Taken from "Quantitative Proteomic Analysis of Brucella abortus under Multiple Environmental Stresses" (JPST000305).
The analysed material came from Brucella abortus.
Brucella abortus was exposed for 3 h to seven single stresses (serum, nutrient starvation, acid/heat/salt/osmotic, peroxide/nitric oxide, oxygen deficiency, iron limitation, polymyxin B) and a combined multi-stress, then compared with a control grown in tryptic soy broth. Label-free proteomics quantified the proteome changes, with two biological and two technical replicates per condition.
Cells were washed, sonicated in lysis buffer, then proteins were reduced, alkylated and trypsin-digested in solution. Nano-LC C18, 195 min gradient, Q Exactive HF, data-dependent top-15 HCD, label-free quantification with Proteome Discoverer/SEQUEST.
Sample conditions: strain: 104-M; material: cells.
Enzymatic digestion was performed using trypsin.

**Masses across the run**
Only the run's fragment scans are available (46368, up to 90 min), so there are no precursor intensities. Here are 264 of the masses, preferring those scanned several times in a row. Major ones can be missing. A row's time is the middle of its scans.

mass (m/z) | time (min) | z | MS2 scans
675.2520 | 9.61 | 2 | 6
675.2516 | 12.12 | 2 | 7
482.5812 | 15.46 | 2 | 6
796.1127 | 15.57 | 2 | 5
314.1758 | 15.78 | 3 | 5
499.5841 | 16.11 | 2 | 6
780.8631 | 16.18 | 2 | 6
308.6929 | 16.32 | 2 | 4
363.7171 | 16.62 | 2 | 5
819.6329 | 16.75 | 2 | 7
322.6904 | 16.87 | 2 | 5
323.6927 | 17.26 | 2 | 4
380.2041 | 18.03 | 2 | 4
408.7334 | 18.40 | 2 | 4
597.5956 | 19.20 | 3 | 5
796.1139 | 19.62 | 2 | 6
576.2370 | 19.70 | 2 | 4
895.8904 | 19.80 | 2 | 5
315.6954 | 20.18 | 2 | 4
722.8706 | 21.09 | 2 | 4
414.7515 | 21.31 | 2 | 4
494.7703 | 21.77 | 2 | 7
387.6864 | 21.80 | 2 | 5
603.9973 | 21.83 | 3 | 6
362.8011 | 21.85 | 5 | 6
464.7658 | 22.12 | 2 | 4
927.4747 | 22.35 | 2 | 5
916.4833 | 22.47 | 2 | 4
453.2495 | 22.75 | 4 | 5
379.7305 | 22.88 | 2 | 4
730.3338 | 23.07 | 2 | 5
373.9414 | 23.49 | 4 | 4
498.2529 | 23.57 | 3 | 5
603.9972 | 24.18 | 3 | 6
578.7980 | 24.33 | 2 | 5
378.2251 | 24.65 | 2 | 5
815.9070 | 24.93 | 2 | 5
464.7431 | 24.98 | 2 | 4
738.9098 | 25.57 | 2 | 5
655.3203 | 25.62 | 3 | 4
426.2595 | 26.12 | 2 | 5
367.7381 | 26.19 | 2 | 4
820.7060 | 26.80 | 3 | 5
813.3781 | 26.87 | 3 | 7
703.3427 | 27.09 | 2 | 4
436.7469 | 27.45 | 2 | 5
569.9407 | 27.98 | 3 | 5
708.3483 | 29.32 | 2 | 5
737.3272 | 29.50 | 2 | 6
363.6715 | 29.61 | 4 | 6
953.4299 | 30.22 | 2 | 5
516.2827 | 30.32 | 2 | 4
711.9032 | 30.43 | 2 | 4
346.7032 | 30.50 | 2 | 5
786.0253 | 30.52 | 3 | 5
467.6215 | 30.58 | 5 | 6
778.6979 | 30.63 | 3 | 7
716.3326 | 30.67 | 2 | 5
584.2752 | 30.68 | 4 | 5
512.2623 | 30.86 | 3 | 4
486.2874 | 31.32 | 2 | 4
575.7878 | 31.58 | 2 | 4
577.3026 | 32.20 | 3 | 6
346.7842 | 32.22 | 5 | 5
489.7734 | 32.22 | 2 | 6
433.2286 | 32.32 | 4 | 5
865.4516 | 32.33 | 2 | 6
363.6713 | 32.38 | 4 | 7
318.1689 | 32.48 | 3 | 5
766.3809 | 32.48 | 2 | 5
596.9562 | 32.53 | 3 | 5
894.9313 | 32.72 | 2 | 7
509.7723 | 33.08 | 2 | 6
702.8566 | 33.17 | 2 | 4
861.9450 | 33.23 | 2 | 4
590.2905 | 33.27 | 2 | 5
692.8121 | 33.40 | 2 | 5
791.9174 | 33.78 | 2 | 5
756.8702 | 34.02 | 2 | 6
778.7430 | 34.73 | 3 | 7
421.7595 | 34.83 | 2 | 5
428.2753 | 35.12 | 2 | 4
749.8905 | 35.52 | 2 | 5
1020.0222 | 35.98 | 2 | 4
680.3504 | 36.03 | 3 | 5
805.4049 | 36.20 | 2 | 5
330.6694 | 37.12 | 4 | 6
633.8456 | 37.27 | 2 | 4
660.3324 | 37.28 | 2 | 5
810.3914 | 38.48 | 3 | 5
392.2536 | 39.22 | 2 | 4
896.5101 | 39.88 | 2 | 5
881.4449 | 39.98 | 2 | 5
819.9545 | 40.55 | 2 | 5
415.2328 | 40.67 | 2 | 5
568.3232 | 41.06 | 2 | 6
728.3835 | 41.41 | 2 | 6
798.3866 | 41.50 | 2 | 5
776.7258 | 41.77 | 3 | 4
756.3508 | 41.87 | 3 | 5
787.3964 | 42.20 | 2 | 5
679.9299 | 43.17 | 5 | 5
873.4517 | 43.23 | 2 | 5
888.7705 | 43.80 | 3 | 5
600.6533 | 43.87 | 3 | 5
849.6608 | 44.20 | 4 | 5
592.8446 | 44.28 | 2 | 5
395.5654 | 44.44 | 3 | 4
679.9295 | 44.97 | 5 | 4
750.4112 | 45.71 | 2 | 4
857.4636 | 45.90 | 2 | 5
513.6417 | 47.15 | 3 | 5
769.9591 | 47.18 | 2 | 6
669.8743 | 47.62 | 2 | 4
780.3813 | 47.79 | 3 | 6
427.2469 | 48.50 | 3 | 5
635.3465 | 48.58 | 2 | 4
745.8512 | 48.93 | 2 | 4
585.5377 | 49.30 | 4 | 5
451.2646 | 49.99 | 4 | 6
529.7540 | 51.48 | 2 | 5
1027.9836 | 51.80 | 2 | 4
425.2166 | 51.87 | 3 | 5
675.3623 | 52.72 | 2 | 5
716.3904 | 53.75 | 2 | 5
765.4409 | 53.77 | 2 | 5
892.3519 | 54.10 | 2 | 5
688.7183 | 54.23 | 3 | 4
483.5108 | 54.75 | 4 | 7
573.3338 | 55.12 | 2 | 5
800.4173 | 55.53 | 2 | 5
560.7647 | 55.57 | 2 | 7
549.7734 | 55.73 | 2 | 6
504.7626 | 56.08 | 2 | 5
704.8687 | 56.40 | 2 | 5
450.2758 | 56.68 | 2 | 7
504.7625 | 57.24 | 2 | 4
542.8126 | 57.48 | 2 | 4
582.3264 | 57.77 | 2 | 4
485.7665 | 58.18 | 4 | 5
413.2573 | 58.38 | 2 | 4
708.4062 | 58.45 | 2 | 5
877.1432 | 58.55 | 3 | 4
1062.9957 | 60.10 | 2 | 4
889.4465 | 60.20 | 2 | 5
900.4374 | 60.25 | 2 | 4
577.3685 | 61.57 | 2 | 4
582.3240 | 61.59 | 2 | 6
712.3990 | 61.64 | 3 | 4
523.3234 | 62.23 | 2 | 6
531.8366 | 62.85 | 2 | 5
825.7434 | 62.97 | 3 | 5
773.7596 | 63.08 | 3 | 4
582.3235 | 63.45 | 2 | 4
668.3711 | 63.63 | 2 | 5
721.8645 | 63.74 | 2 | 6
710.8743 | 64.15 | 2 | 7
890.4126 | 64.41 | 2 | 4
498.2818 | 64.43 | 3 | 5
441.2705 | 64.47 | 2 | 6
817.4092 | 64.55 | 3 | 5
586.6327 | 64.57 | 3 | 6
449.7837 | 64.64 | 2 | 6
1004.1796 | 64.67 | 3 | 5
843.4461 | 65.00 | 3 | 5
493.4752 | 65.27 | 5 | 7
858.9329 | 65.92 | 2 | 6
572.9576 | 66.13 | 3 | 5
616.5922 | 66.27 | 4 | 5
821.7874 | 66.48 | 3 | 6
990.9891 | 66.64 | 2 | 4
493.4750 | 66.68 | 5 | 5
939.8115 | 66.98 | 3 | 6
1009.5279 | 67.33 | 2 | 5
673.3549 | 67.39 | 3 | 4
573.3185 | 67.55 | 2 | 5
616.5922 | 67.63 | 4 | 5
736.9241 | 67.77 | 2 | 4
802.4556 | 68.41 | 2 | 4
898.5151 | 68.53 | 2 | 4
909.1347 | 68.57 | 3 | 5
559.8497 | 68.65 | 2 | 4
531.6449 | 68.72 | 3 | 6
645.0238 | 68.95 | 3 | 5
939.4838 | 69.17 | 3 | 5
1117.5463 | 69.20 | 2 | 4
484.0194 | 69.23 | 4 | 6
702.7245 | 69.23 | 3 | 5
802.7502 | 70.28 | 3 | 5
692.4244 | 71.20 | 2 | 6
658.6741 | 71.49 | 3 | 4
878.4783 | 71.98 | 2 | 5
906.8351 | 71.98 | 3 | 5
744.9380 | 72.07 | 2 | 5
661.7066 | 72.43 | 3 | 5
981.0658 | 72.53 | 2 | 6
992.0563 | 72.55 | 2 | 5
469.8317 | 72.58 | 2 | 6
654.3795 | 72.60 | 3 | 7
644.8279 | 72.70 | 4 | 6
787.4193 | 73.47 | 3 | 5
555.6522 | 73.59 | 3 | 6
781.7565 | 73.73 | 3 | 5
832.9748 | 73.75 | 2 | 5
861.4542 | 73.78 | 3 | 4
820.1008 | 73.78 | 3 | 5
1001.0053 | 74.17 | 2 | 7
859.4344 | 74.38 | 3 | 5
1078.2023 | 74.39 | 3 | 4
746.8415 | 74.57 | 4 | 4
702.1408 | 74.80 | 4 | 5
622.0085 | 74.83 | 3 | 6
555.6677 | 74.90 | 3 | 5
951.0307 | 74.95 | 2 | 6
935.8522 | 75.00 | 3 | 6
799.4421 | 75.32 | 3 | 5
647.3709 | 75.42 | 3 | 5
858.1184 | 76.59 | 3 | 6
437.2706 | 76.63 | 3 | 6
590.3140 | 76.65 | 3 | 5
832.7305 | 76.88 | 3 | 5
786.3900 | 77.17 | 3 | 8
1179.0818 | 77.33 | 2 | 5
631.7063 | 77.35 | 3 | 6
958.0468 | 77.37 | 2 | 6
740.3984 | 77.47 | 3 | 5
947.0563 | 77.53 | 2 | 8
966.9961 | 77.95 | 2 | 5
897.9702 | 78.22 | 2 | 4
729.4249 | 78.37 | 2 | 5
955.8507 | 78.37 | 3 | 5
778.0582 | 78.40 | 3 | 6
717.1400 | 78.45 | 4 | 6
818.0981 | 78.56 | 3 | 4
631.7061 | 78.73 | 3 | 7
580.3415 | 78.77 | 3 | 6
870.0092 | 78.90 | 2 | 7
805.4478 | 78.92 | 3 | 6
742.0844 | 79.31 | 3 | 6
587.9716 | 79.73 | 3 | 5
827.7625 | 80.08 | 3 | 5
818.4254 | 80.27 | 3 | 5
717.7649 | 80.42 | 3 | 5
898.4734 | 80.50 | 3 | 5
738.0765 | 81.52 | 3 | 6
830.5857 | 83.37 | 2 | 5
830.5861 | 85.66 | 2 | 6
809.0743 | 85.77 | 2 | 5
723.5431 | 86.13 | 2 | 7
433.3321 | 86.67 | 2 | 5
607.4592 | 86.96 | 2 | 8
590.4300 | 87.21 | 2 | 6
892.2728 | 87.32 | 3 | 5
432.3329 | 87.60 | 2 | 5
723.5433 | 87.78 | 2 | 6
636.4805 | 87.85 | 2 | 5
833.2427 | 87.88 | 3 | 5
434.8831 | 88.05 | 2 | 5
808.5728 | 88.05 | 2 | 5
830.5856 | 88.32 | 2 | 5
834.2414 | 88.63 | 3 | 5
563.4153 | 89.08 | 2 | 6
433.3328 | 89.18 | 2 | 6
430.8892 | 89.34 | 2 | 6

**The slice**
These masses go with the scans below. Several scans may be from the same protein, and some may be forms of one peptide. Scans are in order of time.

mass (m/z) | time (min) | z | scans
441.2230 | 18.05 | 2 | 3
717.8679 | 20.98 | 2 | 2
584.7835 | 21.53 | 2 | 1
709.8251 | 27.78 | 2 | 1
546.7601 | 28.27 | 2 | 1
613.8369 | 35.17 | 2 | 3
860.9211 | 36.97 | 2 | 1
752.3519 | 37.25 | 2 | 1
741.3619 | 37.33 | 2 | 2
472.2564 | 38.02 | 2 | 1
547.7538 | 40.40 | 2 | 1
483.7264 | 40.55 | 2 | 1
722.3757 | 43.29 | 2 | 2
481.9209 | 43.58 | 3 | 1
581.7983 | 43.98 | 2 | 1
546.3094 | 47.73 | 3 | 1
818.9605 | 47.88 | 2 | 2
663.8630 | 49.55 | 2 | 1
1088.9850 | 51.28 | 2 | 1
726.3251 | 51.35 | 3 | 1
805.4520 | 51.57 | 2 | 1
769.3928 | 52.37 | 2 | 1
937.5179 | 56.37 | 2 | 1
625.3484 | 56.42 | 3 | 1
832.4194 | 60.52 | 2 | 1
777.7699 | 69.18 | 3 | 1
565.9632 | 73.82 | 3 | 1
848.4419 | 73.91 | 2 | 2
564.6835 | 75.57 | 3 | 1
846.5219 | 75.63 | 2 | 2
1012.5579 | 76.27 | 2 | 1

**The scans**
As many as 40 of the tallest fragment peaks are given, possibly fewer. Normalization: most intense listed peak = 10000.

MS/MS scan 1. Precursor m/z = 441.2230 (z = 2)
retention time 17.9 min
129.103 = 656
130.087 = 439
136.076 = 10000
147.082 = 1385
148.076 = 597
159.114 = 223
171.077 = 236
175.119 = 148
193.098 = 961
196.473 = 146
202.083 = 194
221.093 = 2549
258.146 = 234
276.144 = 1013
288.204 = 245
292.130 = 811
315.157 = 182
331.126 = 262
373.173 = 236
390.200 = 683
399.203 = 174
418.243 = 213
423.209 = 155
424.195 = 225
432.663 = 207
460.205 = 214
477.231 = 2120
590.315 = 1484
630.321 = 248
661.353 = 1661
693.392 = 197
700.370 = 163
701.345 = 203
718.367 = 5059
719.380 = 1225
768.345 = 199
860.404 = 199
Best match: YGALSNEK
Conf.: high
Other candidates: nothing close
Marked peaks: immonium Y = 136.076, b2 = 221.093, y4 = 477.231, y6 = 661.353, y5 = 590.315, a2 = 193.098, b3 = 292.130, y3 = 390.200, y1-H2O = 129.103, y1-NH3 = 130.087, int SNE = 331.126, y3-NH3 = 373.173, y2-H2O = 258.146, y4-NH3 = 460.205, y7-NH3 = 701.345, int SN = 202.083, y7-H2O = 700.370

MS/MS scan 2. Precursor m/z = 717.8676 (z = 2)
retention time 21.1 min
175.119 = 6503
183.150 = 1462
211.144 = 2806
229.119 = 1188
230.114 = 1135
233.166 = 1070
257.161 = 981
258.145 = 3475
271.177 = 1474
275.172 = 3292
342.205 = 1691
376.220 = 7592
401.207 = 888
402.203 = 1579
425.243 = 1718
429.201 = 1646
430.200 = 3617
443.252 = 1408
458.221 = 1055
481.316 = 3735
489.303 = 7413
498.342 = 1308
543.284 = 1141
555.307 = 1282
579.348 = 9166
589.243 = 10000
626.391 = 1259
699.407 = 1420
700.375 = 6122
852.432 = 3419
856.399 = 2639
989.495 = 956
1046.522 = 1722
Best match: FLQGHGTDPAHVR
Conf.: fairly high
Other candidates: nothing close
Marked peaks: y5 = 579.348, y1 = 175.119, y8 = 852.432, b8 = 856.399, y10 = 1046.522, a2 = 233.166, y2-NH3 = 257.161, y9 = 989.495

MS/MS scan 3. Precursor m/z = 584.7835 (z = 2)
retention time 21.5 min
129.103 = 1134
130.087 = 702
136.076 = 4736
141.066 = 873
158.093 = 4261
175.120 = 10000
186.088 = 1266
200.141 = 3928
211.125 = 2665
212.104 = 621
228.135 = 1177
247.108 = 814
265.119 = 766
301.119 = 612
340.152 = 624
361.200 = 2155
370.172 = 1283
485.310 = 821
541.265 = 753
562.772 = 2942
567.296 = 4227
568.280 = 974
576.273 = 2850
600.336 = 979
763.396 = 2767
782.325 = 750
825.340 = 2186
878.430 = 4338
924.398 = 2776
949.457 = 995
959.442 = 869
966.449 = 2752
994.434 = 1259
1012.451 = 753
Best match: unassigned

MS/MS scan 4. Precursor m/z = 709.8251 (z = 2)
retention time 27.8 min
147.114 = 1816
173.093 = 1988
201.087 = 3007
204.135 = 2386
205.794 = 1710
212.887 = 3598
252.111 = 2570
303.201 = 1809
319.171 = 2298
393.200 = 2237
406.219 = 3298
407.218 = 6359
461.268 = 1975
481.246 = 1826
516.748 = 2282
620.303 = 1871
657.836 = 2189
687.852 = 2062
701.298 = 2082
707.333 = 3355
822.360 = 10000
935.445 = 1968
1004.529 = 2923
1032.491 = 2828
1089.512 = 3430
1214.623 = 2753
Best match: AEEGPIDSSVDGSR
Conf.: high
Other candidates: nothing close
Marked peaks: y8 = 822.360, y11 = 1089.512, y7 = 707.333, b2 = 201.087, y10 = 1032.491, y3 = 319.171, y10(2+) = 516.748, a2 = 173.093, y9 = 935.445, y6 = 620.303

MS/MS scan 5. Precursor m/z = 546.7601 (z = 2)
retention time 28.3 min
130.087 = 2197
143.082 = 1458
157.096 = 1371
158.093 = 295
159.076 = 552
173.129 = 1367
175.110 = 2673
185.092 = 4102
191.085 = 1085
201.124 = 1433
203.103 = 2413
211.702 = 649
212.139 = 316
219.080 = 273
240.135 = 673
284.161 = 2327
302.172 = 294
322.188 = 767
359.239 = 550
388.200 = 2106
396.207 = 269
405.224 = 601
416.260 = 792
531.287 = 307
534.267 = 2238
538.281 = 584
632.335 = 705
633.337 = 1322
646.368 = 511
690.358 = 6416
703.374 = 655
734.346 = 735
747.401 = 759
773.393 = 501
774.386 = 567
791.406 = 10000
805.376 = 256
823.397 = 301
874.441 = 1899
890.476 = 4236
Best match: SMGNATDALGR
Conf.: fairly high
Other candidates: nothing close
Marked peaks: y9 = 874.441, a2 = 191.085, y4 = 416.260, y6 = 632.335, y7 = 703.374, y5 = 531.287, y1-NH3 = 158.093, b2 = 219.080

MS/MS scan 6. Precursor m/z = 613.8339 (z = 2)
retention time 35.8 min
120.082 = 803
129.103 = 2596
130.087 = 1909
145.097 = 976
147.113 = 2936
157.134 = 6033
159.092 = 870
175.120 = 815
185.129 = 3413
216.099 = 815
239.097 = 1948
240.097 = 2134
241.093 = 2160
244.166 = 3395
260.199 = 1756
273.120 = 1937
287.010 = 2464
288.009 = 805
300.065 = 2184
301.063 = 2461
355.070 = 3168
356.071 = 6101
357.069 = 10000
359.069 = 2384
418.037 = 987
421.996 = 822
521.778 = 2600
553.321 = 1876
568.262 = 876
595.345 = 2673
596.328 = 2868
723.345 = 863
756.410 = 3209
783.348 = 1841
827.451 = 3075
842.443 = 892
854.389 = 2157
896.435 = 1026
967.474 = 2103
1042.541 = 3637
Best match: ALSQAHDMLLK
Conf.: high
Other candidates: nothing close
Marked peaks: a2 = 157.134, y9 = 1042.541, b2 = 185.129, a3 = 244.166, y6 = 756.410, y7 = 827.451, y1 = 147.113, y9(2+) = 521.778, y1-H2O = 129.103, b8 = 854.389, b9 = 967.474, y1-NH3 = 130.087, y2 = 260.199, b7 = 723.345

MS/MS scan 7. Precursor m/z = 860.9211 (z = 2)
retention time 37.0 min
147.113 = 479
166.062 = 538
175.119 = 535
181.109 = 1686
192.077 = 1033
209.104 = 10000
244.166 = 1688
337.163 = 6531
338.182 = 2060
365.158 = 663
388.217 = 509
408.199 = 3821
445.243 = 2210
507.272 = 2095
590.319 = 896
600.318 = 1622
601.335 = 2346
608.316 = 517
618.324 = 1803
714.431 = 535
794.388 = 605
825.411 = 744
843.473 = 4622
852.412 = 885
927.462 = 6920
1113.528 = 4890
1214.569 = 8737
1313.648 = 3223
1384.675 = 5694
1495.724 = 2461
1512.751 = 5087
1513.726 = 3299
Best match: AHQAVTGEPYSIEYR
Conf.: high
Other candidates: nothing close
Marked peaks: b2 = 209.104, y10 = 1214.569, y7 = 927.462, b3 = 337.163, y12 = 1384.675, y13 = 1512.751, y9 = 1113.528, b4 = 408.199, y11 = 1313.648, y13-NH3 = 1495.724, b5 = 507.272, y2 = 338.182, a2 = 181.109, precursor-NH3(2+) = 852.412, y14(2+) = 825.411, b8 = 794.388, y1 = 175.119, b6 = 608.316

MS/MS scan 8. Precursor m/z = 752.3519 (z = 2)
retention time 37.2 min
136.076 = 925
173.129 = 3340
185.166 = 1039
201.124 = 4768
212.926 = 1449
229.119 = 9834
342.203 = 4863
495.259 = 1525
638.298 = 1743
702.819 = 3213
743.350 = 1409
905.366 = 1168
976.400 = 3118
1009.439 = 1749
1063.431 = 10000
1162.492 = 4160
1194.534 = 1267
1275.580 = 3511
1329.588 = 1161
Best match: VELVSASEGDAGGYK with a sodium ion in place of a proton (+21.982 Da); the site is not settled
Conf.: fairly high
Other candidates: nothing close
Marked peaks: y11 = 1063.431, b2 = 229.119, b3 = 342.203, a2 = 201.124, y12 = 1162.492, y13 = 1275.580, y14(2+) = 702.819, y10 = 976.400, b10 = 1009.439, y13(2+) = 638.298, y5 = 495.259, precursor-H2O(2+) = 743.350, b13 = 1194.534, y9 = 905.366, immonium Y = 136.076

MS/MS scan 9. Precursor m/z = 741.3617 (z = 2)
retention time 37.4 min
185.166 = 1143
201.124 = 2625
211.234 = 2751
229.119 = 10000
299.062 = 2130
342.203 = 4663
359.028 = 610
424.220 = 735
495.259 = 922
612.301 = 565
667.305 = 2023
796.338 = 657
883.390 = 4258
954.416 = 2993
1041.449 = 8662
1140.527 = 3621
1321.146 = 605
Relative to scan 8, this peptide measures about 21.98 Da lighter. The peaks in common include scan 8's b2, b3 and y5. Moved by the same mass: that scan's y9 to 883.390, y10 to 954.416, y11 to 1041.449, y12 to 1140.527.
Best match: VELVSASEGDAGGYK
Conf.: high
Other candidates: nothing close
Marked peaks: b2 = 229.119, y11 = 1041.449, b3 = 342.203, y9 = 883.390, y12 = 1140.527, y10 = 954.416, a2 = 201.124, y7 = 667.305, y5 = 495.259, y4 = 424.220

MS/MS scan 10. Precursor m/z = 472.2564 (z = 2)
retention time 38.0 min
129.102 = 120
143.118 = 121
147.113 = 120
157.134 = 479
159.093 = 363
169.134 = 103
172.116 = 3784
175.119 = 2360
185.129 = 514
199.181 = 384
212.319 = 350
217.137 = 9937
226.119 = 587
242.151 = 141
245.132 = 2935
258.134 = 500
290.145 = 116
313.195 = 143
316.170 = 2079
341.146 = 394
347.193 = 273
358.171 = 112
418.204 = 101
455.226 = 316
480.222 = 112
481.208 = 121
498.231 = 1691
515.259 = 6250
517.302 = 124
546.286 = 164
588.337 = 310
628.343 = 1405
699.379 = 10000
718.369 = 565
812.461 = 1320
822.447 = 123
Best match: MIALPQDR
Conf.: high
Other candidates: nothing close
Marked peaks: y6 = 699.379, a2 = 217.137, y4 = 515.259, b2 = 245.132, y1 = 175.119, b3 = 316.170, y4-NH3 = 498.231, y5 = 628.343, y7 = 812.461, int PQ = 226.119, int IA = 185.129, y4(2+) = 258.134, int IA-CO = 157.134, int PQD = 341.146, y2 = 290.145, y3 = 418.204

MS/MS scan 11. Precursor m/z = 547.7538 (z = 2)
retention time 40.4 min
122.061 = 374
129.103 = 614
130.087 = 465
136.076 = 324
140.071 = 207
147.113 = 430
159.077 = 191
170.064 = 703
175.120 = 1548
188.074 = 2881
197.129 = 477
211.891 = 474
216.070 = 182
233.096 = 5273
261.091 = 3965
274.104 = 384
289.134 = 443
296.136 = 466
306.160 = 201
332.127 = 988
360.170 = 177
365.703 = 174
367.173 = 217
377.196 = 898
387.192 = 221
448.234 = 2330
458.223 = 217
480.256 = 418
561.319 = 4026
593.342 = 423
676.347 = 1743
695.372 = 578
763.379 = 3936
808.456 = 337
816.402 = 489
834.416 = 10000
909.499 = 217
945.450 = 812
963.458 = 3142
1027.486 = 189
Best match: MEASDLAAMR
Conf.: high
Other candidates: nothing close
Marked peaks: y8 = 834.416, a2 = 233.096, y5 = 561.319, b2 = 261.091, y7 = 763.379, y9 = 963.458, y4 = 448.234, y6 = 676.347, y1 = 175.120, b3 = 332.127, y3 = 377.196, y9-H2O = 945.450, y8-H2O = 816.402, y2-NH3 = 289.134, int ASD = 274.104, y2 = 306.160, y3-NH3 = 360.170
Apparently also in the isolation window: TGHAILHTLYGQSLK, 3+, precursor 546.97. Ions: y1 = 147.113, b2 = 159.077, b3 = 296.136, b4 = 367.173, b5 = 480.256, b6 = 593.342, y6 = 695.372, y7 = 808.456

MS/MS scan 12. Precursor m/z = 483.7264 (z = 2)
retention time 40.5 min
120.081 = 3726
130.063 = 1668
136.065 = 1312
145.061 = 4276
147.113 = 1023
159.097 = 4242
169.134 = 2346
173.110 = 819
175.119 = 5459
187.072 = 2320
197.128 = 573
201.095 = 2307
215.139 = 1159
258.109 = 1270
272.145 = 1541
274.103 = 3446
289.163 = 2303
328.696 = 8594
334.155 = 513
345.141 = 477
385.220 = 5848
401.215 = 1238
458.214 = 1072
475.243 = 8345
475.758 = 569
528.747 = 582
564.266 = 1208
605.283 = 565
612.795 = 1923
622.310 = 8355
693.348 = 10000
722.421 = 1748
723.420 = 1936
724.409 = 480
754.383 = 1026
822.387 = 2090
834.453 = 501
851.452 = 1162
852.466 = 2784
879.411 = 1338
Best match: SGEAFWNR
Conf.: high
Other candidates: nothing close
Marked peaks: y5 = 693.348, y4 = 622.310, y3 = 475.243, y1 = 175.119, b2 = 145.061, immonium F = 120.081, b3 = 274.103, int GE = 187.072, y2 = 289.163, y6 = 822.387, y7 = 879.411, int GEA = 258.109, y3-NH3 = 458.214, y4-NH3 = 605.283, int FW = 334.155, b4 = 345.141

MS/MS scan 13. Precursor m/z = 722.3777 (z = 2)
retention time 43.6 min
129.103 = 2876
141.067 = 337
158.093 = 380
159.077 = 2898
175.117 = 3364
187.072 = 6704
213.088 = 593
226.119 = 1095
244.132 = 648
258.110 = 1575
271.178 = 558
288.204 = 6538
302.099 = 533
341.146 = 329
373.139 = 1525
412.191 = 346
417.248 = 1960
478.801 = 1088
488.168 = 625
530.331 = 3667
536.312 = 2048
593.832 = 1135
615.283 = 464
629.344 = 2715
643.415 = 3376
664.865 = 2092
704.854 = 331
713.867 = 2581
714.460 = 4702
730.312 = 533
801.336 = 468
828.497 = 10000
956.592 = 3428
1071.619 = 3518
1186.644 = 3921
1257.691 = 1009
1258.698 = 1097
Best match: DAADDKNAILEIR
Conf.: high
Other candidates: nothing close
Marked peaks: y7 = 828.497, b2 = 187.072, y2 = 288.204, y6 = 714.460, y10 = 1186.644, y4 = 530.331, y9 = 1071.619, y8 = 956.592, y5 = 643.415, y1 = 175.117, a2 = 159.077, y11(2+) = 629.344, precursor-NH3(2+) = 713.867, y12(2+) = 664.865, y9(2+) = 536.312, y3 = 417.248, b3 = 258.110, b4 = 373.139, y10(2+) = 593.832, y11 M+1 = 1258.698, y8(2+) = 478.801, y11 = 1257.691, int DK = 244.132, b5 = 488.168, y2-NH3 = 271.178, int ADD = 302.099, b7 = 730.312, b8 = 801.336, y1-NH3 = 158.093

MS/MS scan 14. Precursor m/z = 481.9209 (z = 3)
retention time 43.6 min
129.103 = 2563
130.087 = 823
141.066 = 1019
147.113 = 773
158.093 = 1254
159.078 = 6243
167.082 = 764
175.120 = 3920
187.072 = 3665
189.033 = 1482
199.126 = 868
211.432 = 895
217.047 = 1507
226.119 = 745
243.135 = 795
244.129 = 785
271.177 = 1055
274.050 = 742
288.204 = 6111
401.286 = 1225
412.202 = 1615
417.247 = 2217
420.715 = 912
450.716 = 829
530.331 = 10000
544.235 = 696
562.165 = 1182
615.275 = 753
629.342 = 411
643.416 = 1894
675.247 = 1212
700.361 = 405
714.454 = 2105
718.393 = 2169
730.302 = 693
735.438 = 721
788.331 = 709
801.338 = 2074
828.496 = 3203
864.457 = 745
Same neutral mass as scan 13, at another charge and at about the same time. Recurring here: that scan's y1, y2, y3, y4, y5, y6, y7 and y11(2+).
Best match: DAADDKNAILEIR
Conf.: high
Other candidates: nothing close
Marked peaks: y4 = 530.331, a2 = 159.078, y2 = 288.204, y1 = 175.120, b2 = 187.072, y7 = 828.496, y3 = 417.247, y6 = 714.454, b8 = 801.338, y5 = 643.416, y1-NH3 = 158.093, y2-NH3 = 271.177, int LE = 243.135, int DK = 244.129, b7 = 730.302, y11(2+) = 629.342

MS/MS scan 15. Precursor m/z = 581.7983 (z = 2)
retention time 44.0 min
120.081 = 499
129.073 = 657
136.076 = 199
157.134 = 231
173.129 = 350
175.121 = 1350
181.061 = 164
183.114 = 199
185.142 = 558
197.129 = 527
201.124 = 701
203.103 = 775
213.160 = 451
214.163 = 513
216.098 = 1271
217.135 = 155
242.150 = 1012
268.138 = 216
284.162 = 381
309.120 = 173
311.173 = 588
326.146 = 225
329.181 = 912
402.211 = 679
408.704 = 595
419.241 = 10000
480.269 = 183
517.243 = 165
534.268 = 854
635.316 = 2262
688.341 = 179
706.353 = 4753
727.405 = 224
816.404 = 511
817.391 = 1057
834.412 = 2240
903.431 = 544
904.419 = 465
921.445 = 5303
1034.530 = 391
Best match: GALSQATDPFR
Conf.: high
Other candidates: nothing close
Marked peaks: y3 = 419.241, y8 = 921.445, y6 = 706.353, y5 = 635.316, y7 = 834.412, y1 = 175.121, int SQ = 216.098, y7-NH3 = 817.391, b3 = 242.150, b4 = 329.181, y4 = 534.268, int LS = 201.124, y3-NH3 = 402.211, y7-H2O(2+) = 408.704, b4-H2O = 311.173, y8-H2O = 903.431, y7-H2O = 816.404, immonium F = 120.081, y8-NH3 = 904.419, y9 = 1034.530, int LS-CO = 173.129, int LS-H2O = 183.114, y6-H2O = 688.341, y4-NH3 = 517.243

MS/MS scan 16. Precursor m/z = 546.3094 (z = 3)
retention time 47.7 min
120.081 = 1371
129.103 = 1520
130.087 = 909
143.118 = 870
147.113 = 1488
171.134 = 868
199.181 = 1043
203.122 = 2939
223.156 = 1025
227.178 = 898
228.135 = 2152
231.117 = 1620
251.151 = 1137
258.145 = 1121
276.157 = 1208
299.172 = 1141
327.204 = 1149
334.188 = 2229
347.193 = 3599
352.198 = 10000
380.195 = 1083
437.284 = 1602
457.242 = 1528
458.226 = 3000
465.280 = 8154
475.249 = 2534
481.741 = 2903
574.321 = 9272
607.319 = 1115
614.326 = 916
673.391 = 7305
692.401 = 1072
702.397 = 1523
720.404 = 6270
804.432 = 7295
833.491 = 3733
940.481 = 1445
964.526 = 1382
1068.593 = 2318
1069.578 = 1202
Best match: ITHIPTGIMVVQAEK
Conf.: high
Other candidates: nothing close
Marked peaks: b3 = 352.198, y5 = 574.321, b4 = 465.280, y6 = 673.391, y7 = 804.432, b7 = 720.404, b8 = 833.491, y3 = 347.193, y4-NH3 = 458.226, int MV-CO = 203.122, y4 = 475.249, b3-H2O = 334.188, int VQ = 228.135, int MV = 231.117, y4-H2O = 457.242, b7-H2O = 702.397, y1-H2O = 129.103, y1 = 147.113, b9 = 964.526, y2 = 276.157, int VVQ = 327.204, int VQA = 299.172, int HI = 251.151, y2-H2O = 258.145, int HI-CO = 223.156, y1-NH3 = 130.087

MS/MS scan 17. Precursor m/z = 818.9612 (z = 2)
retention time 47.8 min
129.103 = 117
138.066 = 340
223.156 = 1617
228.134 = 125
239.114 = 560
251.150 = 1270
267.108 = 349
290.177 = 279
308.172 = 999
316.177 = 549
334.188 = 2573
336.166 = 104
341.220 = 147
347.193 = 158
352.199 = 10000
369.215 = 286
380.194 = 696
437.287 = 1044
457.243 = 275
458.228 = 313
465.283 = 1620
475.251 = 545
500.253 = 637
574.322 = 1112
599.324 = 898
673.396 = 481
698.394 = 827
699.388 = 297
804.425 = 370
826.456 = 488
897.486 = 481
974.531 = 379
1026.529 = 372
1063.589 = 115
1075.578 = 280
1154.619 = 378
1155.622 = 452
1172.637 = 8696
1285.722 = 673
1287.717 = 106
Same neutral mass as scan 16, in a different charge state and at about the same time. The peaks in common include that scan's b3, b4, y3, y4, y5, y6 and y7.
Best match: ITHIPTGIMVVQAEK
Conf.: high
Other candidates: nothing close
Marked peaks: b3 = 352.199, y11 = 1172.637, b3-H2O = 334.188, b4 = 465.283, int HI-CO = 223.156, int HI = 251.150, y5 = 574.322, a4 = 437.287, int PTGIMV = 599.324, y12 = 1285.722, int PTGIM = 500.253, int TH = 239.114, y4 = 475.251, y6 = 673.396, y11-NH3 = 1155.622, y9 = 974.531, y11-H2O = 1154.619, y7 = 804.425, y4-NH3 = 458.228, int IPTG = 369.215, y10 = 1075.578, y4-H2O = 457.243, y3 = 347.193, int VQ = 228.134, y1-H2O = 129.103, b10 = 1063.589

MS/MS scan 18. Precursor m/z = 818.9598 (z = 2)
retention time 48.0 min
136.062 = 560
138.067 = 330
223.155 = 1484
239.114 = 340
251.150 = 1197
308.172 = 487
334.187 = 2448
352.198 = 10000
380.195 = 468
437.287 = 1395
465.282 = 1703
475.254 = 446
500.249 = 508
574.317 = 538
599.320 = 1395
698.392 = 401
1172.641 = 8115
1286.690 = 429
The same neutral mass as scan 16, in a different charge state and at about the same time. The peaks in common include scan 16's b3, b4, y4 and y5.
Best match: ITHIPTGIMVVQAEK
Conf.: fairly high
Other candidates: nothing close
Marked peaks: b3 = 352.198, y11 = 1172.641, b3-H2O = 334.187, b4 = 465.282, int HI-CO = 223.155, a4 = 437.287, int PTGIMV = 599.320, int HI = 251.150, y5 = 574.317, y4 = 475.254, int TH = 239.114

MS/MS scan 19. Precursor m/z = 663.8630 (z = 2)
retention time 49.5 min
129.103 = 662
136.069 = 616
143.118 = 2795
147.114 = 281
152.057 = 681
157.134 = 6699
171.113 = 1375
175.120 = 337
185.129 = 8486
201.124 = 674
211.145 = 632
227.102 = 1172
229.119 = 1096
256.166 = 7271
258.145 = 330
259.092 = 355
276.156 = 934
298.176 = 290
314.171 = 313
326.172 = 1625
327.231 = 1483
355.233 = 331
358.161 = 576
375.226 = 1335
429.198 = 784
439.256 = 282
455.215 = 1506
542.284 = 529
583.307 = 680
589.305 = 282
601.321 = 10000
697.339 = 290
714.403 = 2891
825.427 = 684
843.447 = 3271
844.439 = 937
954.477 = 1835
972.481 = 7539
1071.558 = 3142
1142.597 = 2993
Best match: ALAVEELPEVEK
Conf.: high
Other candidates: nothing close
Marked peaks: y5 = 601.321, b2 = 185.129, y8 = 972.481, b3 = 256.166, a2 = 157.134, y7 = 843.447, y9 = 1071.558, y10 = 1142.597, y6 = 714.403, int AV-CO = 143.118, y8-H2O = 954.477, int PEV = 326.172, int PEVE = 455.215, int AV = 171.113, y3 = 375.226, int PE = 227.102, int VE = 229.119, y2 = 276.156, int AVEE = 429.198, y5-H2O = 583.307, int VE-CO = 201.124, y1-H2O = 129.103, int LP = 211.145, int VEE = 358.161, int EE = 259.092, b4 = 355.233, y2-H2O = 258.145, int LPEV = 439.256, y1 = 147.114

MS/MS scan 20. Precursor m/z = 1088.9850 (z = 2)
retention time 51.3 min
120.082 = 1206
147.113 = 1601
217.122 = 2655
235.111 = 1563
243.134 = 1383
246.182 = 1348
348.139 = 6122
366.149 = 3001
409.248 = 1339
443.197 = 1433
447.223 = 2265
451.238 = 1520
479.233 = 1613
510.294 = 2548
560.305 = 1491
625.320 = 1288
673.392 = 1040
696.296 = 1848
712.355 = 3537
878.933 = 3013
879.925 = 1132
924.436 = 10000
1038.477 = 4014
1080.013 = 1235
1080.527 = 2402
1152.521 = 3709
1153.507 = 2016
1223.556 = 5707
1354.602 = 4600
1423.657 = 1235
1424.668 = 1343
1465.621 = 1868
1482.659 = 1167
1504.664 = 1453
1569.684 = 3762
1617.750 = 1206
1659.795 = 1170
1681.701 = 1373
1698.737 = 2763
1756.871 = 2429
Best match: FSMIESQMANNPDSDTYVK
Conf.: high
Other candidates: nothing close
Marked peaks: y8 = 924.436, b3-H2O = 348.139, y11 = 1223.556, y12 = 1354.602, y9 = 1038.477, y14 = 1569.684, y10 = 1152.521, y6 = 712.355, b3 = 366.149, y15 = 1698.737, y4 = 510.294, b13 = 1465.621, b4 = 479.233, y1 = 147.113, b2 = 235.111, a4 = 451.238, int IE = 243.134, y15-NH3 = 1681.701, y2 = 246.182, y3 = 409.248, y5 = 625.320, immonium F = 120.082, y13 = 1482.659

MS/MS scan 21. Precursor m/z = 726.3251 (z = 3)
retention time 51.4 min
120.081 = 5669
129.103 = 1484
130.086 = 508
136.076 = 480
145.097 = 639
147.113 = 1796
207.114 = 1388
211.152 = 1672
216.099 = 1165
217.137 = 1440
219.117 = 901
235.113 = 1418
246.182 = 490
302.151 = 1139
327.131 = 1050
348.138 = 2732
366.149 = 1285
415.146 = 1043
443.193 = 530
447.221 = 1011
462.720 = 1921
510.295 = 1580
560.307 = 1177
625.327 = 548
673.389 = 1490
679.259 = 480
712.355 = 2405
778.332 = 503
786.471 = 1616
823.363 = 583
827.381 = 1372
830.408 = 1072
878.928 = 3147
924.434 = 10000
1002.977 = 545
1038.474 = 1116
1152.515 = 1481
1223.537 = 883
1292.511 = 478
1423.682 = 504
Same neutral mass as scan 20, at another charge and at about the same time. Shared peaks include scan 20's y1, y2, y4, y5, y6, y8, y9 and y10.
Best match: FSMIESQMANNPDSDTYVK
Conf.: high
Other candidates: nothing close
Marked peaks: y8 = 924.434, immonium F = 120.081, b3-H2O = 348.138, y6 = 712.355, y8(2+) = 462.720, y1 = 147.113, y4 = 510.295, y1-H2O = 129.103, y10 = 1152.515, a2 = 207.114, y7 = 827.381, b3 = 366.149, int SQ = 216.099, y9 = 1038.474, int NPD = 327.131, int PDSD = 415.146, b7 = 823.363, y5 = 625.327, y1-NH3 = 130.086, y2 = 246.182, int PDSDTY = 679.259, immonium Y = 136.076

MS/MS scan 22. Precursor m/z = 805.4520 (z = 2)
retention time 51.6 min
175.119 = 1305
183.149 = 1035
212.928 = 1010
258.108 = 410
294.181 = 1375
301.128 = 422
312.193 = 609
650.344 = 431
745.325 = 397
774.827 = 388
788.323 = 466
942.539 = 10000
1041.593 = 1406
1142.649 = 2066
Best match: AADPITVPQGSIVSVR
Conf.: fairly high
Other candidates: nothing close
Marked peaks: y9 = 942.539, y11 = 1142.649, y10 = 1041.593, int PIT-H2O = 294.181, y1 = 175.119, int PIT = 312.193, b7-H2O = 650.344, b3 = 258.108

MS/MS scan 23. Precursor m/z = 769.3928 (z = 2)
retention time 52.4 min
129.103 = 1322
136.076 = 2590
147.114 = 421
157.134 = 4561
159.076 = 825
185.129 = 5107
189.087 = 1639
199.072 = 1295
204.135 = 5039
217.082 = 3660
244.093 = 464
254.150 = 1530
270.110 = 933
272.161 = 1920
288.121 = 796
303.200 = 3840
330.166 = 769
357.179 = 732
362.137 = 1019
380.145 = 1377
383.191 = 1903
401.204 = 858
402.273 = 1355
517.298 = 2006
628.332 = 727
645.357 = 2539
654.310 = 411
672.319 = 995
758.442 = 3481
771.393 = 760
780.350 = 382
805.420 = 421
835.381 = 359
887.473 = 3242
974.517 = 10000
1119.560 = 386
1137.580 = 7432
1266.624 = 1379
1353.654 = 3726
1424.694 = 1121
Best match: LASEYSELQDVVGK
Conf.: high
Other candidates: nothing close
Marked peaks: y9 = 974.517, y10 = 1137.580, b2 = 185.129, y2 = 204.135, a2 = 157.134, y3 = 303.200, y12 = 1353.654, int SE = 217.082, y7 = 758.442, immonium Y = 136.076, y6 = 645.357, y5 = 517.298, b3 = 272.161, b4-H2O = 383.191, int SE-CO = 189.087, b3-H2O = 254.150, y11 = 1266.624, int SEY = 380.145, y4 = 402.273, y1-H2O = 129.103, int SE-H2O = 199.072, y13 = 1424.694, int SEY-H2O = 362.137, int ASE-H2O = 270.110, b4 = 401.204, int AS = 159.076, int ASE = 288.121, int SEL = 330.166, int LQD = 357.179, y6-NH3 = 628.332, int QD = 244.093, y1 = 147.114, y10-H2O = 1119.560, b7 = 780.350

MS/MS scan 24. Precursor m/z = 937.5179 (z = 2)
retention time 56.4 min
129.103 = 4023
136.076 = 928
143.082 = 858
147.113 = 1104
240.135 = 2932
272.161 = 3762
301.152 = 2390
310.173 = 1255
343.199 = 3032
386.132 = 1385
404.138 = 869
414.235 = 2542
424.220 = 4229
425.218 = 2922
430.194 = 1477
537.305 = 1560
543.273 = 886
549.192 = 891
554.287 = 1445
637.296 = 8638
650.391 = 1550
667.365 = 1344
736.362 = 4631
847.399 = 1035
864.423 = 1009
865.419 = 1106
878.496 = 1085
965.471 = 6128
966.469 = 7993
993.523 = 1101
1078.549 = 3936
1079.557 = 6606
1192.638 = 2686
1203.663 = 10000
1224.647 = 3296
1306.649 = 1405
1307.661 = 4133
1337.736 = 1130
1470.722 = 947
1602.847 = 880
Best match: SAIAAEKPIDIDIINYK
Conf.: high
Other candidates: nothing close
Marked peaks: y10 = 1203.663, y3 = 424.220, y1-H2O = 129.103, b3 = 272.161, b12 = 1224.647, b4 = 343.199, b5 = 414.235, y4 = 537.305, y5 = 650.391, int PIDID = 554.287, int PIDIDI = 667.365, y2 = 310.173, b13 = 1337.736, y1 = 147.113, y8 = 993.523, y7 = 878.496, immonium Y = 136.076, b6 = 543.273
Apparently also in the isolation window: DSNSYDIITQVPDSYR, 2+, precursor 936.94. Ions: b4 = 404.138, y3 = 425.218, y5 = 637.296, y6 = 736.362, y7 = 864.423, y8 = 965.471, y9 = 1078.549

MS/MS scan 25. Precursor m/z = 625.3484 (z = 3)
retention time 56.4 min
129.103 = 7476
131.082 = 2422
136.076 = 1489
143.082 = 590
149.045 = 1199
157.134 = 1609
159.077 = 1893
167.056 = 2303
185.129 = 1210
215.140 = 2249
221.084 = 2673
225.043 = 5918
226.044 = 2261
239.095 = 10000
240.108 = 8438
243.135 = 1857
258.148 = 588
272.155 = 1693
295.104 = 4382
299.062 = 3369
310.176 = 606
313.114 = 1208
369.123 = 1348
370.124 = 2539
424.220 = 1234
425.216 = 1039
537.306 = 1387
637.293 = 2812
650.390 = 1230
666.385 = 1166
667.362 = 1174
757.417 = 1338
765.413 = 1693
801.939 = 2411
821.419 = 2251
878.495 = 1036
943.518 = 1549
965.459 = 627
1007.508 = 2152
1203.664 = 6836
The same neutral mass as scan 24, at another charge and at about the same time. Recurring here: that scan's b3, y2, y3, y4, y5, y7 and y10.
Best match: SAIAAEKPIDIDIINYK
Conf.: high
Other candidates: nothing close
Marked peaks: y1-H2O = 129.103, y10 = 1203.664, a2 = 131.082, y14(2+) = 801.939, b2 = 159.077, b3 = 272.155, y6 = 765.413, immonium Y = 136.076, y4 = 537.306, y13-H2O(2+) = 757.417, y3 = 424.220, y5 = 650.390, y11(2+) = 666.385, y7 = 878.495, y2 = 310.176

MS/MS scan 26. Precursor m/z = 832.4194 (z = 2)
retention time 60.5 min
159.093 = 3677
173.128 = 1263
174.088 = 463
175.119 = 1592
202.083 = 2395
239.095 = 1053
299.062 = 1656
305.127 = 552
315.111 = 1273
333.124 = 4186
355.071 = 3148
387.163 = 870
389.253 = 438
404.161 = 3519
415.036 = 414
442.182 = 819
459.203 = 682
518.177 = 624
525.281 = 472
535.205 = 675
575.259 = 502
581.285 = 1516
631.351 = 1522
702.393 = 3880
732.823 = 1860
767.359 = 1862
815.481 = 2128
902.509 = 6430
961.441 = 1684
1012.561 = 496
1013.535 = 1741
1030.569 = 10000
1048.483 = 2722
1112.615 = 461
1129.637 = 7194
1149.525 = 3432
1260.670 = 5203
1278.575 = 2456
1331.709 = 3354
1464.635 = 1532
Best match: NSMAMVQSIANQTLR
Conf.: high
Other candidates: nothing close
Marked peaks: y9 = 1030.569, y10 = 1129.637, y8 = 902.509, y11 = 1260.670, b3 = 333.124, y6 = 702.393, b4 = 404.161, y12 = 1331.709, b2 = 202.083, y7 = 815.481, y9-NH3 = 1013.535, y1 = 175.119, y5 = 631.351, b3-H2O = 315.111, b5 = 535.205, b5-NH3 = 518.177, a3 = 305.127, y9-H2O = 1012.561, a2 = 174.088, y10-NH3 = 1112.615, y3 = 389.253
Apparently also in the isolation window: SLWETSGHWGWYR, 2+, precursor 832.89. Ions: y4 = 581.285, y7 = 961.441, y8 = 1048.483, y9 = 1149.525, y10 = 1278.575

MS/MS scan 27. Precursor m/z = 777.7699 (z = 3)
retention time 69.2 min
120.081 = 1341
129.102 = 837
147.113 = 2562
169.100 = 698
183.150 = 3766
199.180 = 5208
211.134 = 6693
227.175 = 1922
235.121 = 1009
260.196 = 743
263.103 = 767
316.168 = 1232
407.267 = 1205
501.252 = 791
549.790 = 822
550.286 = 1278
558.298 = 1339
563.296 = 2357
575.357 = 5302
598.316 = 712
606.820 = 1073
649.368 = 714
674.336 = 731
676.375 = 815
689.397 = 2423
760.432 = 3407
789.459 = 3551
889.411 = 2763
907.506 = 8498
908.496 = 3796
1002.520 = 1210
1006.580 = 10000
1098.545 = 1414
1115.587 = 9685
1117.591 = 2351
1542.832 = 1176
Best match: LITNPHLPDNPIVFANPAFLK
Conf.: high
Other candidates: nothing close
Marked peaks: y9 = 1006.580, b10 = 1115.587, y8 = 907.506, y5 = 575.357, a2 = 199.180, b7 = 789.459, y7 = 760.432, y1 = 147.113, y6 = 689.397, b2 = 227.175, b10-NH3 = 1098.545, immonium F = 120.081, b10(2+) = 558.298, int PAF = 316.168, y18(2+) = 1002.520, y3 = 407.267, y14 = 1542.832, b11(2+) = 606.820, int PH = 235.121, y1-H2O = 129.102, b10-NH3(2+) = 549.790, b6 = 676.375, y2 = 260.196, b11-NH3(2+) = 598.316

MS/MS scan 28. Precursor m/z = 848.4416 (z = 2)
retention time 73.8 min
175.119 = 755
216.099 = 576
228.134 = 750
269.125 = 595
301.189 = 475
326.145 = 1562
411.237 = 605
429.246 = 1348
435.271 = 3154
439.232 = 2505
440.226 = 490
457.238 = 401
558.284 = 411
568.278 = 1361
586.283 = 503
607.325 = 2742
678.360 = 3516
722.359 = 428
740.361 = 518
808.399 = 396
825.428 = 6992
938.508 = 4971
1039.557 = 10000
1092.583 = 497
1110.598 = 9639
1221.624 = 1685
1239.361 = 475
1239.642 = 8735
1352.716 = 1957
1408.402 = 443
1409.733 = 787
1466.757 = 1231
Best match: AGTGGLEATLFAGDLFR
Conf.: high
Other candidates: nothing close
Marked peaks: y9 = 1039.557, y10 = 1110.598, y11 = 1239.642, y7 = 825.428, y8 = 938.508, y6 = 678.360, y3 = 435.271, y5 = 607.325, b6-H2O = 439.232, y12 = 1352.716, y11-H2O = 1221.624, b5-H2O = 326.145, b7-H2O = 568.278, a6 = 429.246, y14 = 1466.757, y13 = 1409.733, y1 = 175.119, int GGL = 228.134, b4-H2O = 269.125, int GTG = 216.099, b9-H2O = 740.361, b7 = 586.283, y10-H2O = 1092.583, a7 = 558.284, b6 = 457.238, y7-NH3 = 808.399

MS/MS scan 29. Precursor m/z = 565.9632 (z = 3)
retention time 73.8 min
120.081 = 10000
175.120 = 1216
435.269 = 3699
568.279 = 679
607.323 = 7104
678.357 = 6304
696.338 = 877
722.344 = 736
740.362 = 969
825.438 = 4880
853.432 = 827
The same neutral mass as scan 28, in a different charge state and at about the same time. The peaks in common include that scan's y1, y3, y5, y6 and y7.
Best match: AGTGGLEATLFAGDLFR
Conf.: fairly high
Other candidates: nothing close
Marked peaks: immonium F = 120.081, y5 = 607.323, y6 = 678.357, y7 = 825.438, y3 = 435.269, y1 = 175.120, b9-H2O = 740.362, b10-H2O = 853.432, b7-H2O = 568.279

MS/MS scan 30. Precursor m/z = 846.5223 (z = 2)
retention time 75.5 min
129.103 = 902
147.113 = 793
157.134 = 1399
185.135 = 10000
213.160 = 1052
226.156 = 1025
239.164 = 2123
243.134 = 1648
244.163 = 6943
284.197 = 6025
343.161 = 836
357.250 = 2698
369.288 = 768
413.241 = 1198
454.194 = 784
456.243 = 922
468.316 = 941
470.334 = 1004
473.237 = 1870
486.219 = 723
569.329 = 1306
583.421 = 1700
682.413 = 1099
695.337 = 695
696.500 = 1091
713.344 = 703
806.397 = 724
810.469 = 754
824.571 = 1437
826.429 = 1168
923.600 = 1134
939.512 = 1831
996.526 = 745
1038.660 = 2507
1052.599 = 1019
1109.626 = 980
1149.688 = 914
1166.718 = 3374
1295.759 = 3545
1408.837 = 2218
Best match: IAVLEQDVQILLLPK
Conf.: high
Other candidates: nothing close
Marked peaks: y2 = 244.163, b3 = 284.197, y11 = 1295.759, y10 = 1166.718, y3 = 357.250, y9 = 1038.660, y12 = 1408.837, y5 = 583.421, int LE = 243.134, y7 = 824.571, a2 = 157.134, int AVLE = 413.241, y6 = 696.500, int VL = 213.160, y2-H2O = 226.156, y4 = 470.334, b10 = 1109.626, int QILL = 468.316, int DVQI = 456.243, y10-NH3 = 1149.688, y1-H2O = 129.103, int QDV = 343.161, y1 = 147.113, b9 = 996.526, int LEQD = 486.219

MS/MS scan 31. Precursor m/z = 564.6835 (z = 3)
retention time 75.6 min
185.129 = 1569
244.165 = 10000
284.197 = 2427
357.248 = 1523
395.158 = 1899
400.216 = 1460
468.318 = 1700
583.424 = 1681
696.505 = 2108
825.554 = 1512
Same neutral mass as scan 30, in a different charge state and at about the same time. The peaks in common include scan 30's b3, y2, y3, y5 and y6.
Best match: IAVLEQDVQILLLPK
Conf.: fairly high
Other candidates: nothing close
Marked peaks: y2 = 244.165, b3 = 284.197, y6 = 696.505, int QILL = 468.318, y5 = 583.424, b2 = 185.129, y3 = 357.248

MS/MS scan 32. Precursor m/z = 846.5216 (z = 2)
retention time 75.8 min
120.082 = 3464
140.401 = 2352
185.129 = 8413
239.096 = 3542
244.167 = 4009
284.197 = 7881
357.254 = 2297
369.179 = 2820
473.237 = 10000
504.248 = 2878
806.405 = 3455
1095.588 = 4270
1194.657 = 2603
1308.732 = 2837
The same neutral mass as scan 31, in a different charge state and at about the same time. Recurring here: that scan's b2, b3, y2 and y3.
Best match: IAVLEQDVQILLLPK
Conf.: fairly high
Other candidates: nothing close
Marked peaks: b2 = 185.129, b3 = 284.197, y2 = 244.167, y3 = 357.254

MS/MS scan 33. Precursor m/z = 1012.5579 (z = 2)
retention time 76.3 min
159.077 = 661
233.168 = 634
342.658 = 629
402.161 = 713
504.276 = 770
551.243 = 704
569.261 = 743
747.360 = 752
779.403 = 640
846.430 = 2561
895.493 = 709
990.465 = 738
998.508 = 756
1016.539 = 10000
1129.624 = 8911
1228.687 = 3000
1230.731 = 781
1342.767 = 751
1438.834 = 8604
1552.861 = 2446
Best match: ALTGENPLVLGIVQDVTER
Conf.: fairly high
Other candidates: nothing close
Marked peaks: y9 = 1016.539, y10 = 1129.624, y13 = 1438.834, y11 = 1228.687, y7 = 846.430, y14 = 1552.861, y4 = 504.276, y9-H2O = 998.508, y6 = 747.360, b6-NH3 = 569.261, int TGEN = 402.161, b9 = 895.493, int TG = 159.077, b8-NH3 = 779.403

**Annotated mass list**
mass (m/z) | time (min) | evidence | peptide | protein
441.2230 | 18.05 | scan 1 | YGALSNEK | BruAb2_0636
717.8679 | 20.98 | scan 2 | FLQGHGTDPAHVR | BruAb2_0636
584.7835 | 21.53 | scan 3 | unassigned | -
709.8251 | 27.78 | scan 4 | AEEGPIDSSVDGSR | TIGR02302 family protein (Q57AS0)
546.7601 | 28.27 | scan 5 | SMGNATDALGR | TIGR02302 family protein (Q57AS0)
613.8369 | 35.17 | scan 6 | ALSQAHDMLLK | BruAb2_0636
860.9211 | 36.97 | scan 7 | AHQAVTGEPYSIEYR | BruAb2_0636
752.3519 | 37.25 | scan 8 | VELVSASEGDAGGYK with a sodium ion in place of a proton (+21.982 Da) (unlocalised) | prfA
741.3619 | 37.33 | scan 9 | VELVSASEGDAGGYK | prfA
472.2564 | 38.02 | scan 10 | MIALPQDR | prfA
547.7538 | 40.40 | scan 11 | MEASDLAAMR | prfA
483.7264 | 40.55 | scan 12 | SGEAFWNR | BruAb2_0636
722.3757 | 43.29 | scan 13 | DAADDKNAILEIR | prfA
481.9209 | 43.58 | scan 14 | DAADDKNAILEIR | prfA
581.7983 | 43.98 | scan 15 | GALSQATDPFR | BruAb2_0636
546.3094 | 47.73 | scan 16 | ITHIPTGIMVVQAEK | prfA
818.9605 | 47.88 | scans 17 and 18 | ITHIPTGIMVVQAEK | prfA
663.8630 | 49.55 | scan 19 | ALAVEELPEVEK | prfA
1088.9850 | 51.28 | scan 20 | FSMIESQMANNPDSDTYVK | prfA
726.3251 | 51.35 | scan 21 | FSMIESQMANNPDSDTYVK | prfA
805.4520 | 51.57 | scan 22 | AADPITVPQGSIVSVR | TIGR02302 family protein (Q57AS0)
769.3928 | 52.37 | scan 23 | LASEYSELQDVVGK | prfA
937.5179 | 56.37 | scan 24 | SAIAAEKPIDIDIINYK | BruAb2_0636
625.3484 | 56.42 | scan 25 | SAIAAEKPIDIDIINYK | BruAb2_0636
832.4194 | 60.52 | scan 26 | NSMAMVQSIANQTLR | BruAb2_0636
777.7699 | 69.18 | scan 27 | LITNPHLPDNPIVFANPAFLK | BruAb2_0636
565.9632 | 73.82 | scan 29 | AGTGGLEATLFAGDLFR | prfA
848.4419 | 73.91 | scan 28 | AGTGGLEATLFAGDLFR | prfA
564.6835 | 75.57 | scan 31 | IAVLEQDVQILLLPK | prfA
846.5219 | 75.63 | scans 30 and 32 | IAVLEQDVQILLLPK | prfA
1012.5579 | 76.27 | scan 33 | ALTGENPLVLGIVQDVTER | BruAb2_0636

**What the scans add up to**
- Scans 1, 2, 6, 7, 12, 15, 24, 25, 26, 27 and 33: 10 peptides of Blue-light-activated histidine kinase (BruAb2_0636, Q577Y7). These scans cover residues 14-24, 35-55, 71-83, 87-103, 105-112, 223-237, 254-272, 292-306, 324-334 and 392-399 of its 489 residues.
- Scans 4, 5 and 22: 3 peptides of TIGR02302 family protein (BruAb1_1960, Q57AS0). These scans cover residues 238-253, 285-298 and 764-774 of its 886 residues.
- Scans 8, 9, 10, 11, 13, 14, 16, 17, 18, 19, 20, 21, 23, 28, 29, 30, 31 and 32: 10 peptides of Peptide chain release factor 1 (prfA, Q57B22). These scans cover residues 1-8, 16-48, 57-66, 77-88, 90-134, 147-161 and 246-260 of its 359 residues.